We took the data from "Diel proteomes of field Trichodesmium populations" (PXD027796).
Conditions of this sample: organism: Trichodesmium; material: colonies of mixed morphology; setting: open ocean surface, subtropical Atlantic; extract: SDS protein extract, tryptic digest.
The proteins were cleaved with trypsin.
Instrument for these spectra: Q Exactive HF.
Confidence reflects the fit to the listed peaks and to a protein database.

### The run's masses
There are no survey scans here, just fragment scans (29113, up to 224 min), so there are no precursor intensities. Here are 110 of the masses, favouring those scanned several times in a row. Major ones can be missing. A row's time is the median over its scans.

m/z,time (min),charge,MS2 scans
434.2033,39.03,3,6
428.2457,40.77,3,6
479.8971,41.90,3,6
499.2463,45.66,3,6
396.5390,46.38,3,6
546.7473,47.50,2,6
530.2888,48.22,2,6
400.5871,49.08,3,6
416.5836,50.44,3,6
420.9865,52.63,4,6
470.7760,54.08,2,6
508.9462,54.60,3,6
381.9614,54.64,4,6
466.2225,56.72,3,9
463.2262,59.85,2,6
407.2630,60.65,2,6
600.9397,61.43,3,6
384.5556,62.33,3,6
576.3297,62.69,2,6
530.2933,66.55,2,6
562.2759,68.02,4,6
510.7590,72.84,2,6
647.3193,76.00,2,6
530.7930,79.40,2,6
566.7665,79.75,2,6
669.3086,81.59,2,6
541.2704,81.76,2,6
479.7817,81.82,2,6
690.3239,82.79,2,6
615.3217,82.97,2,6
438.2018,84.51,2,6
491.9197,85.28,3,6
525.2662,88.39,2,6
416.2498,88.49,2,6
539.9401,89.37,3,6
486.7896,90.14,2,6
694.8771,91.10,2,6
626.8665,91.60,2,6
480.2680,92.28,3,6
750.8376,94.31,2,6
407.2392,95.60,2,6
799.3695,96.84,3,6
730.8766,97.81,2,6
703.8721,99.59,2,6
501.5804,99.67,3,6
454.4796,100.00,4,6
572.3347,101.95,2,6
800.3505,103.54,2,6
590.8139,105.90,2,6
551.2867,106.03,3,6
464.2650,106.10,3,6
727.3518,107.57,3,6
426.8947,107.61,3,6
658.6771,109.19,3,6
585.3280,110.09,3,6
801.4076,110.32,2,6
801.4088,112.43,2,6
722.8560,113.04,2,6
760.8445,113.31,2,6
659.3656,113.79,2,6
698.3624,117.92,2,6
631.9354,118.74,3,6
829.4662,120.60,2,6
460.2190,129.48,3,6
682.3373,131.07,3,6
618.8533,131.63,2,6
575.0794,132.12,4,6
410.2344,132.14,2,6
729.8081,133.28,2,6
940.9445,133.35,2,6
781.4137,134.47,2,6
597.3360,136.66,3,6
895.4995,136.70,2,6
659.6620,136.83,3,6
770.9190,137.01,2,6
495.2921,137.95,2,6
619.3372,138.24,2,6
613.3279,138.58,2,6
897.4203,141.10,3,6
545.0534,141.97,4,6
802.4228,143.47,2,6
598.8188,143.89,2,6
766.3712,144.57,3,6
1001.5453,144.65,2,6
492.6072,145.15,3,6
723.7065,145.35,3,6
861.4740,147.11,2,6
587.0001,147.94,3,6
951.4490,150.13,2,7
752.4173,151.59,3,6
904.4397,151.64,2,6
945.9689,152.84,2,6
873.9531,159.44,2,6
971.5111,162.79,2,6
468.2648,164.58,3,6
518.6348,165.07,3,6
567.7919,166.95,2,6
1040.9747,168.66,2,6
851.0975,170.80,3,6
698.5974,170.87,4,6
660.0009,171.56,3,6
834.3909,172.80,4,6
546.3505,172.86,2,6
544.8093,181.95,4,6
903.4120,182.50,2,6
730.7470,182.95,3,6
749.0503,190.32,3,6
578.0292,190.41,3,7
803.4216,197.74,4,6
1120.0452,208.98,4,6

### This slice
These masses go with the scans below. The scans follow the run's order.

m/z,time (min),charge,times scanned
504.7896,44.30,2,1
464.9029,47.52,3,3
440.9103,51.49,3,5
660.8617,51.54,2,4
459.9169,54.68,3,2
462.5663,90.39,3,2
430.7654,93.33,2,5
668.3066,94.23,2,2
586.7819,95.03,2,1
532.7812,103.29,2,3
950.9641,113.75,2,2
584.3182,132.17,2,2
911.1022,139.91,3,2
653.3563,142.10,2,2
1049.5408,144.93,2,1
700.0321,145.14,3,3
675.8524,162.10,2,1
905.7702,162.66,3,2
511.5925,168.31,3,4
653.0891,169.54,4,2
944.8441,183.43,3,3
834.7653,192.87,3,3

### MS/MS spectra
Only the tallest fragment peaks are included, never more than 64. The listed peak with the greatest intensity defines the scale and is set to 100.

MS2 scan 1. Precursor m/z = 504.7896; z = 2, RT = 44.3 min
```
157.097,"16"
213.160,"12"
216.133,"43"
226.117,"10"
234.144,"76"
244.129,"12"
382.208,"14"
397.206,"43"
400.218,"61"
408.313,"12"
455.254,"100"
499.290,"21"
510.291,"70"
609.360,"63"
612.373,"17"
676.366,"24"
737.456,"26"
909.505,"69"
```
Interpreted peaks:
y2 +SK 234.144
y3 +Y 397.206
y4 +L 510.291
y5 +V 609.360
y6 +K 737.456
y8 +GD 909.505
y8(2+) 455.254
b2 +VG 157.097
b4 +DK 400.218
b5 +V 499.290
b6 +L 612.373
y2-H2O 216.133
b4-H2O 382.208
a3 244.129
internal-VL 213.160
Likeliest peptide: VGDKVLYSK (99%)

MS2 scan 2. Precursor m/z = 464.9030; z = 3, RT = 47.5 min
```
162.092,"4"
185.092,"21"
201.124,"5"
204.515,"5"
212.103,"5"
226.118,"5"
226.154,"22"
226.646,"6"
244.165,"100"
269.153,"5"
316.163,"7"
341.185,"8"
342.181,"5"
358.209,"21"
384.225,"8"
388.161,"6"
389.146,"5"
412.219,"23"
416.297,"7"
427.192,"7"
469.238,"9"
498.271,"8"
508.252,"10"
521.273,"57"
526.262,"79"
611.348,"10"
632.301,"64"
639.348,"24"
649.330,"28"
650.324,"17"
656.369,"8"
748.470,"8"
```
Interpreted peaks: none made
Likeliest peptide: unidentified

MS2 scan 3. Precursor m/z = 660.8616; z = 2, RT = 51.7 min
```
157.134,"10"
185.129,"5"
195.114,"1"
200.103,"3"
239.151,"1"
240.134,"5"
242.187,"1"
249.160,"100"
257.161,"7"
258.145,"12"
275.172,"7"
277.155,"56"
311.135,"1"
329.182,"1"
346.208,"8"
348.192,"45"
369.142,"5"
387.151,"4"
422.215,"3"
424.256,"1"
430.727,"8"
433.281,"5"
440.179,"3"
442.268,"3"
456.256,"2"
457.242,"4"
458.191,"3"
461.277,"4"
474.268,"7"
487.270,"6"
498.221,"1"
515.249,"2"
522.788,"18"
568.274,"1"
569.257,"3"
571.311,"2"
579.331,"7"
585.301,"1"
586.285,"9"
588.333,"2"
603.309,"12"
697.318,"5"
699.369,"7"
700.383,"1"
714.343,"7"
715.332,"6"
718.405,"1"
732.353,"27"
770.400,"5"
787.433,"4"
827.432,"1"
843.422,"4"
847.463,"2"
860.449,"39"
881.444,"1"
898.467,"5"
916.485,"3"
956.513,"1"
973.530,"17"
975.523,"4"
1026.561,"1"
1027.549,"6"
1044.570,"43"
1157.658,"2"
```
Interpreted peaks:
y2 +QK 275.172
y3 +A 346.208
y4 +Q 474.268
y5 +E 603.309
y6 +E 732.353
y7 +K 860.449
y7(2+) 430.727
y8 +I 973.530
y8(2+) 487.270
y9 +A 1044.570
y9(2+) 522.788
y10 +I 1157.658
y10(2+) 579.331
b2 +YI 277.155
b3 +A 348.192
b4 +I 461.277
b7 +KEE 847.463
b8 +Q 975.523
y2-H2O 257.161
y2-NH3 258.145
y3-NH3 329.182
y4-H2O 456.256
y4-NH3 457.242
y5-H2O 585.301
y5-NH3 586.285
y6-H2O 714.343
y6-NH3 715.332
y7-NH3 843.422
y7-NH3(2+) 422.215
y8-NH3 956.513
y9-H2O 1026.561
y9-NH3 1027.549
a2 249.160
a4 433.281
internal-IA-CO 157.134
internal-IA 185.129
internal-QA 200.103
internal-IK 242.187
internal-EEQ-H2O 369.142
internal-EEQ 387.151
internal-AIKE 442.268
internal-EEQA 458.191
internal-KEEQ 515.249
Likeliest peptide: YIAIKEEQAQK (99%)

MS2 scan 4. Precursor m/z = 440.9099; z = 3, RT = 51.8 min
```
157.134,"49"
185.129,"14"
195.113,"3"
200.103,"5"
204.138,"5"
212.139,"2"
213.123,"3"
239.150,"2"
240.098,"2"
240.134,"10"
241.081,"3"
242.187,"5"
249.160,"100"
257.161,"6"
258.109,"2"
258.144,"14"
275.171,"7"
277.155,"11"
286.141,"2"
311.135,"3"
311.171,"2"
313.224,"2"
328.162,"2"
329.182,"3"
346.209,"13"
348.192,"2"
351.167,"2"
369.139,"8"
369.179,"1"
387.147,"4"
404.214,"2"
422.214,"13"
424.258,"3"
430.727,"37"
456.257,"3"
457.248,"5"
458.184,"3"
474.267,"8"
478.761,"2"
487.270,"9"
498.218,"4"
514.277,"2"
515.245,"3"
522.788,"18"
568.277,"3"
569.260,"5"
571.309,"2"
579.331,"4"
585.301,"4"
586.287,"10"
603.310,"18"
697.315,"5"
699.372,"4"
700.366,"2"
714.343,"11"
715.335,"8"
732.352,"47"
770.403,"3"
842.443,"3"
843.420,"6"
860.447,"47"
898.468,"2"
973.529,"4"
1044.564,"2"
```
Same neutral mass as scan 3, in a different charge state and at about the same time. Recurring here: that scan's y6, y7, y7(2+), y8, y8(2+), y9, y9(2+) and y10(2+).
Interpreted peaks:
y2 +QK 275.171
y3 +A 346.209
y4 +Q 474.267
y5 +E 603.310
y6 +E 732.352
y7 +K 860.447
y7(2+) 430.727
y8 +I 973.529
y8(2+) 487.270
y9 +A 1044.564
y9(2+) 522.788
y10(2+) +I 579.331
b2 +YI 277.155
b3 +A 348.192
y2-H2O 257.161
y2-NH3 258.144
y3-NH3 329.182
y4-H2O 456.257
y5-H2O 585.301
y5-NH3 586.287
y6-H2O 714.343
y7-H2O 842.443
y7-NH3 843.420
y7-NH3(2+) 422.214
y8-NH3(2+) 478.761
y9-NH3(2+) 514.277
a2 249.160
internal-IA-CO 157.134
internal-IA 185.129
internal-QA 200.103
internal-EQ-H2O 240.098
internal-IK 242.187
internal-EQ 258.109
internal-AIK 313.224
internal-QAQ 328.162
internal-KEEQ 515.245
Likeliest peptide: YIAIKEEQAQK (99%)

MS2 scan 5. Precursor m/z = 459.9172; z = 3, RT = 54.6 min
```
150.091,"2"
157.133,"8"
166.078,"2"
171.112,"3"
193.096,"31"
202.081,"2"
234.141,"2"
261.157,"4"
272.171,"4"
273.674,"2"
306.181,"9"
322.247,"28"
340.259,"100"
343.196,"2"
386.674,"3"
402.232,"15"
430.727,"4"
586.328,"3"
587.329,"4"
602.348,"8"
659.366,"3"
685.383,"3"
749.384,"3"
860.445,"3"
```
Interpreted peaks: none made
Likeliest peptide: unassigned

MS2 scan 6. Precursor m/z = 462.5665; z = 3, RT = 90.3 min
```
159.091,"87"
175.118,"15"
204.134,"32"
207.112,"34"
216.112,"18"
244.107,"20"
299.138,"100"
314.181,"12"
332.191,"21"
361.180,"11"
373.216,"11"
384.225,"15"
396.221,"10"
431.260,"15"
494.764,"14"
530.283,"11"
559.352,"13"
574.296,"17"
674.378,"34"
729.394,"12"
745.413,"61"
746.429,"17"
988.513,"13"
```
Interpreted peaks:
y2 +GK 204.134
y3 +Q 332.191
y4 +V 431.260
y5 +K 559.352
y6 +D 674.378
y7 +A 745.413
y7(2+) 373.216
y9 +GW 988.513
y9(2+) 494.764
y10(2+) +A 530.283
y3-H2O 314.181
a2 299.138
internal-GW-CO 216.112
internal-GW 244.107
W immonium 159.091
Likeliest peptide: YYAGWADKVQGK (99%)

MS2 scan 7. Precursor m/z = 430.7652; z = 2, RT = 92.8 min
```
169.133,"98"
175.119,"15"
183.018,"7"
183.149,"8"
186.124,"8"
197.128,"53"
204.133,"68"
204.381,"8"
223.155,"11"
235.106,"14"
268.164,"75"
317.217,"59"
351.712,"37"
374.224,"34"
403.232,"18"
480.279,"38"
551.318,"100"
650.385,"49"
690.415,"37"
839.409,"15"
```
Interpreted peaks:
y2 +GK 204.133
y3 +L 317.217
y4 +Y 480.279
y6 +GI 650.385
y7(2+) +P 374.224
b3 +LPG 268.164
y2-H2O 186.124
a2 183.149
Likeliest peptide: LPGIYLGK (95%)

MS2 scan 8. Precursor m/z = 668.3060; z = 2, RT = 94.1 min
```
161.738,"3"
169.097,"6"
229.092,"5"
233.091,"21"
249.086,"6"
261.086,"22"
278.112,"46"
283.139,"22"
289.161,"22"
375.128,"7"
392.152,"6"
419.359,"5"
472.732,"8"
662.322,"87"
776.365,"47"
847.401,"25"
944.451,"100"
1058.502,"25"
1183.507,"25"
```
Interpreted peaks: none made
Likeliest peptide: unassigned

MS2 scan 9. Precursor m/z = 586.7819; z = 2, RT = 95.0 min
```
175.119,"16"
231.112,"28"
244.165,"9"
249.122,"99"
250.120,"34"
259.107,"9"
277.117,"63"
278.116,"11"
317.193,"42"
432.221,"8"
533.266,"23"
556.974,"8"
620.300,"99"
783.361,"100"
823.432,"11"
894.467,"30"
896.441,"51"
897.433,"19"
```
Interpreted peaks:
y1 +R 175.119
y3 +AA 317.193
y4 +D 432.221
y5 +T 533.266
y6 +S 620.300
y7 +Y 783.361
y8 +L 896.441
b2 +EF 277.117
b2-H2O 259.107
a2 249.122
Likeliest peptide: EFLYSTDAAR (99%)

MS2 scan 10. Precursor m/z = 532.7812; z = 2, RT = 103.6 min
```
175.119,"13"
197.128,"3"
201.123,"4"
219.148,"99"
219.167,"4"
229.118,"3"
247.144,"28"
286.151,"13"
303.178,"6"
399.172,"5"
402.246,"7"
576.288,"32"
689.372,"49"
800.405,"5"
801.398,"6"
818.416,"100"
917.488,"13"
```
Interpreted peaks:
y1 +R 175.119
y2 +Q 303.178
y3 +V 402.246
y4 +C[Propionamide] 576.288
y5 +L 689.372
y6 +E 818.416
y7 +V 917.488
b2 +FV 247.144
y2-NH3 286.151
y6-H2O 800.405
y6-NH3 801.398
a2 219.148
internal-VE-CO 201.123
internal-VE 229.118
Likeliest peptide: FVELC[Propionamide]VQR (90%)

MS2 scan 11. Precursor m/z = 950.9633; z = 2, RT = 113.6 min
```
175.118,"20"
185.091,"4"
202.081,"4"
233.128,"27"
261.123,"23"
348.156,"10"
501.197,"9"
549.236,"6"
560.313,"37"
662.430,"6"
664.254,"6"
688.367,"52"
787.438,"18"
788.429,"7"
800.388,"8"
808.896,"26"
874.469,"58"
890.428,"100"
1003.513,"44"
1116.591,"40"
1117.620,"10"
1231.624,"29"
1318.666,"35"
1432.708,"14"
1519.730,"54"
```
Interpreted peaks: none made
Likeliest peptide: no reliable match

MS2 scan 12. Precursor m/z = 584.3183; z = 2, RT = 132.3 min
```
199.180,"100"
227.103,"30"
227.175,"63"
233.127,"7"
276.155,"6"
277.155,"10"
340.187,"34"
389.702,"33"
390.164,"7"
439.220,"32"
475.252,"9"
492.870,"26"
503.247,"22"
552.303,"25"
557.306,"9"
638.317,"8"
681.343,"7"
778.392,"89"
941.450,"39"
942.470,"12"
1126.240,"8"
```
Interpreted peaks:
y2 +EK 276.155
y3 +Y 439.220
y4 +L 552.303
y5 +E 681.343
y6 +P 778.392
y6(2+) 389.702
y7 +Y 941.450
b2 +LL 227.175
a2 199.180
internal-PE 227.103
internal-LY 277.155
internal-PEL 340.187
internal-YPE 390.164
internal-LYPE 503.247
Likeliest peptide: LLYPELYEK (99%)

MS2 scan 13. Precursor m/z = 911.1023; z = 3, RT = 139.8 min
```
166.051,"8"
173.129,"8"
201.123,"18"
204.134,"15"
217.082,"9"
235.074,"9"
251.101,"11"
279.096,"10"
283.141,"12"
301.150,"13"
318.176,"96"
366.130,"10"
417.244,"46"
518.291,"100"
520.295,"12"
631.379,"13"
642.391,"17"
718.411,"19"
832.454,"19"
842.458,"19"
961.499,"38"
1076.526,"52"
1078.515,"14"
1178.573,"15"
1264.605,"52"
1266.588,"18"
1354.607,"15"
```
Interpreted peaks:
y2 +GK 204.134
y3 +N 318.176
y4 +V 417.244
y5 +T 518.291
y6 +I 631.379
y7 +S 718.411
y8 +N 832.454
y9 +E 961.499
y10 +D 1076.526
y12 +ST 1264.605
b2 +YD 279.096
b3 +S 366.130
b12 1354.607
y3-NH3 301.150
a2 251.101
internal-IS-CO 173.129
internal-IS 201.123
internal-TD 217.082
internal-SM[Oxidation] 235.074
Likeliest peptide: YDSM[Oxidation]LGTLKDVDISTDENSITVNGK (99%)

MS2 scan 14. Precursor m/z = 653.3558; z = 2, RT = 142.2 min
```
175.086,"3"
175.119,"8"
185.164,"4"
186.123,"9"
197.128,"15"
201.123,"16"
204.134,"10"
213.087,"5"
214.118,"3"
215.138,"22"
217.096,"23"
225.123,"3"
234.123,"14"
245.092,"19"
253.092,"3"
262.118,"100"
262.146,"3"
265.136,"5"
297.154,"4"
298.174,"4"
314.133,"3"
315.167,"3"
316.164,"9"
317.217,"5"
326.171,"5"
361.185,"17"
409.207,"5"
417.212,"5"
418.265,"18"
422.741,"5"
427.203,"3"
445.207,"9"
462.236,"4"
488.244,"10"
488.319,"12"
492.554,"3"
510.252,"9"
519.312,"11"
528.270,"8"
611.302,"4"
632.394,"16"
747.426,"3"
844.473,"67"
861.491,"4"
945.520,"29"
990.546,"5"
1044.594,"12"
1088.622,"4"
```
Interpreted peaks:
y2 +GK 204.134
y3 +L 317.217
y4 +T 418.265
y5 +T 519.312
y6 +L 632.394
y7 +D 747.426
y8 +P 844.473
y8(2+) 422.741
y9 +T 945.520
y10 +V 1044.594
b2 +FN 262.118
b3 +V 361.185
b4 +T 462.236
y2-H2O 186.123
b2-NH3 245.092
b4-NH3 445.207
a2 234.123
internal-LT-H2O 197.128
internal-VT 201.123
internal-PD 213.087
internal-NV 214.118
internal-LT 215.138
internal-NVT-H2O 297.154
internal-VTP 298.174
internal-TPD 314.133
internal-NVT 315.167
internal-PDL 326.171
Likeliest peptide: FNVTPDLTTLGK (99%)

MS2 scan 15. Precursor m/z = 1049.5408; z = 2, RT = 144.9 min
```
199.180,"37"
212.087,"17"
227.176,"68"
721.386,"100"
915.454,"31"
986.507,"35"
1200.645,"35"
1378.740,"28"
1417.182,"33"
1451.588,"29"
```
Interpreted peaks:
y6 721.386
y8 +GH 915.454
y9 +A 986.507
y11 +TI 1200.645
b2 +LL 227.176
a2 199.180
Likeliest peptide: LLIDDNDVTIAGHPSNYLK (90%)

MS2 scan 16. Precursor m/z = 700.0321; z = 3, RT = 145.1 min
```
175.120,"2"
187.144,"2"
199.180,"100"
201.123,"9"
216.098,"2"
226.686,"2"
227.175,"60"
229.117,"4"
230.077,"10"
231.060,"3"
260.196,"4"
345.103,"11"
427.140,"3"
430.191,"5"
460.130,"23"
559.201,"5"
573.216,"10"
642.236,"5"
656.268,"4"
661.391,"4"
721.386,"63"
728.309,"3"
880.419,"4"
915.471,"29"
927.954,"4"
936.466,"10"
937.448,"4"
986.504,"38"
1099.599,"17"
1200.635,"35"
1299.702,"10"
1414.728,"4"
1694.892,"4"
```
The same neutral mass as scan 15, in a different charge state and at about the same time. Shared peaks include that scan's b2, y6, y8, y9 and y11.
Interpreted peaks:
y2 +LK 260.196
y6 721.386
y8 +GH 915.471
y9 +A 986.504
y11 +TI 1200.635
y12 +V 1299.702
y13 +D 1414.728
y17(2+) 936.466
b2 +LL 227.175
y17-NH3(2+) 927.954
a2 199.180
internal-VT 201.123
internal-ID 229.117
internal-DN 230.077
internal-DD 231.060
internal-DDN 345.103
internal-NDVT 430.191
internal-DDND 460.130
Likeliest peptide: LLIDDNDVTIAGHPSNYLK (99%)

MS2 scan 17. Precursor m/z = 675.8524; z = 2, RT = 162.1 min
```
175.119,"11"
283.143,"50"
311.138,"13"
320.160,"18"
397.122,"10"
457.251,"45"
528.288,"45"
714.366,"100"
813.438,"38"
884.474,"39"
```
Interpreted peaks:
y1 +R 175.119
y4 +PNA 457.251
y5 +A 528.288
y6 +W 714.366
y7 +V 813.438
y8 +A 884.474
b3 +GVY 320.160
internal-YF-CO 283.143
internal-YF 311.138
Likeliest peptide: GVYFAVWAPNAR (99%)

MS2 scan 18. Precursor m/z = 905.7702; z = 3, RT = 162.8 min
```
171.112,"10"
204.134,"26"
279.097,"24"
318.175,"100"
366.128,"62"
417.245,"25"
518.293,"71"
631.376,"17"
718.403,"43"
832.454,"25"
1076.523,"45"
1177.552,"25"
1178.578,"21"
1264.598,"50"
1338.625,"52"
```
Compared with scan 13, this peptide measures about 16.00 Da lighter. Shared peaks include scan 13's y3, y4, y5, y6, y7, y8, y10 and y12. Shifted by that mass: scan 13's b12 to 1338.625.
Interpreted peaks:
y2 +GK 204.134
y3 +N 318.175
y4 +V 417.245
y5 +T 518.293
y6 +I 631.376
y7 +S 718.403
y8 +N 832.454
y10 +DE 1076.523
y11 +T 1177.552
y12 +S 1264.598
b2 +YD 279.097
b3 +S 366.128
b12 1338.625
internal-LG 171.112
Likeliest peptide: YDSMLGTLKDVDISTDENSITVNGK (99%)

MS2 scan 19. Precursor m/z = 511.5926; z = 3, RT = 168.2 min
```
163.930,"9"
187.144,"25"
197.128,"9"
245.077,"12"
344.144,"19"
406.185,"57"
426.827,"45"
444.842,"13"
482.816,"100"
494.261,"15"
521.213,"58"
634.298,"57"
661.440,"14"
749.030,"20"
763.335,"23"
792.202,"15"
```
Interpreted peaks:
y3 +AC[Carbamidomethyl]R 406.185
y4 +D 521.213
y5 +I 634.298
y6 +E 763.335
b2-H2O 197.128
a2 187.144
internal-DE 245.077
internal-DEV 344.144
Likeliest peptide: TIDEVLVEIDAC[Carbamidomethyl]R (90%)

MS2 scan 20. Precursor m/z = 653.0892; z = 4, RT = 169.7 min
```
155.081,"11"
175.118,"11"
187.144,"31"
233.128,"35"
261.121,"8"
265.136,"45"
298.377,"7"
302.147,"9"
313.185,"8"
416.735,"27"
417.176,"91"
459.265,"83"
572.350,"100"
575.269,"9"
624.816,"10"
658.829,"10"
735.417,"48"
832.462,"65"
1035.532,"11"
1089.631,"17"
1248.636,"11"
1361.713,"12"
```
Interpreted peaks:
y1 +R 175.118
y4 +GNI 459.265
y5 +I 572.350
y6 +Y 735.417
y7 +P 832.462
y7(2+) 416.735
b5 575.269
b11 1248.636
b11(2+) 624.816
b12 +I 1361.713
internal-PG 155.081
internal-PY-CO 233.128
internal-PY 261.121
internal-PGFD 417.176
Likeliest peptide: KTETDNGKINFIPGFDPYIGNIR (90%)

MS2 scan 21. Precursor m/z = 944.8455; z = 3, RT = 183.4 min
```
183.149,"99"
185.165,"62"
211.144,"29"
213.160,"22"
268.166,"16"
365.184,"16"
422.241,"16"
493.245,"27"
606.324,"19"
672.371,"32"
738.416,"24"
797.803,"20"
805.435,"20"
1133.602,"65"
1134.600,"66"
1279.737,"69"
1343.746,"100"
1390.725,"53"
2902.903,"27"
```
Interpreted peaks: none made
Likeliest peptide: not identified

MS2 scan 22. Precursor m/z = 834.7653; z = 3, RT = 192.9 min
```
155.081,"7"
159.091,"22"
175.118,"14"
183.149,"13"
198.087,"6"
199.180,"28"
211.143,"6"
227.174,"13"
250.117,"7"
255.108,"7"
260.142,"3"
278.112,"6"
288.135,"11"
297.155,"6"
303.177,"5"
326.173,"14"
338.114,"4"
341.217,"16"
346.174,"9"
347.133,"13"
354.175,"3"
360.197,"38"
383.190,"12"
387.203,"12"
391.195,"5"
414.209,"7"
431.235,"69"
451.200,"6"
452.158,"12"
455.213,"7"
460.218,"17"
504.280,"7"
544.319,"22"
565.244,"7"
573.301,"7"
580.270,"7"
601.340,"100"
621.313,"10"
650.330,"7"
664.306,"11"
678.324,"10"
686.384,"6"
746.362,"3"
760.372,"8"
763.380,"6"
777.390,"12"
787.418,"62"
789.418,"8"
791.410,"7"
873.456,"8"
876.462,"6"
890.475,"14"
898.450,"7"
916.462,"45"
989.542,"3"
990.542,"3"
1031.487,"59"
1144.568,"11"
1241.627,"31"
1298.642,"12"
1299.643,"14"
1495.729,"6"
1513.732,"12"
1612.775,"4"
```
Interpreted peaks:
y1 +R 175.118
y2 +Q 303.177
y3 +G 360.197
y4 +A 431.235
y5 +I 544.319
y6 +G 601.340
y7 +W 787.418
y8 +E 916.462
y9 +D 1031.487
y10 +L 1144.568
y11 +P 1241.627
y11(2+) 621.313
y12 +G 1298.642
y15 +GGT 1513.732
b2 +LI 227.174
b3 +N 341.217
b4 +Y 504.280
b5 +C[Propionamide] 678.324
b6 +L 791.410
b7 +V 890.475
b8 +V 989.542
y4-NH3 414.209
y8-H2O 898.450
y15-H2O 1495.729
b7-NH3 873.456
a2 199.180
a5 650.330
internal-GP 155.081
internal-PL-CO 183.149
internal-PL 211.143
internal-NY-CO 250.117
internal-C[Propionamide]L-CO 260.142
internal-NY 278.112
internal-C[Propionamide]L 288.135
internal-YC[Propionamide] 338.114
internal-GPLD 383.190
internal-C[Propionamide]LV 387.203
internal-INY 391.195
internal-YC[Propionamide]L 451.200
internal-NYC[Propionamide] 452.158
internal-PLDE 455.213
internal-INYC[Propionamide] 565.244
W immonium 159.091
b8+i 990.542
y12+i 1299.643
Likeliest peptide: LINYC[Propionamide]LVVGGTGPLDEWGIAGQR (90%)

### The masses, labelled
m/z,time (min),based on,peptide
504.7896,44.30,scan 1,VGDKVLYSK
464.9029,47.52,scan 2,unknown
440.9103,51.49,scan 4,YIAIKEEQAQK
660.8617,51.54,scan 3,YIAIKEEQAQK
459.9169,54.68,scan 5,unknown
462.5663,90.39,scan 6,YYAGWADKVQGK
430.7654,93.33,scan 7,LPGIYLGK
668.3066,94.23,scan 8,unknown
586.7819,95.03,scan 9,EFLYSTDAAR
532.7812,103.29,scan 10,FVELC[Propionamide]VQR
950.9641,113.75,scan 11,unknown
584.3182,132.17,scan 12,LLYPELYEK
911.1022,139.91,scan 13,YDSM[Oxidation]LGTLKDVDISTDENSITVNGK
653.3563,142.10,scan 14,FNVTPDLTTLGK
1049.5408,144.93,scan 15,LLIDDNDVTIAGHPSNYLK
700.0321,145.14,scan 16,LLIDDNDVTIAGHPSNYLK
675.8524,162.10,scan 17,GVYFAVWAPNAR
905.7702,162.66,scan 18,YDSMLGTLKDVDISTDENSITVNGK
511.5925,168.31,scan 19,TIDEVLVEIDAC[Carbamidomethyl]R
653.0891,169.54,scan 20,KTETDNGKINFIPGFDPYIGNIR
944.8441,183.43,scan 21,unknown
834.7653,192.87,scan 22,LINYC[Propionamide]LVVGGTGPLDEWGIAGQR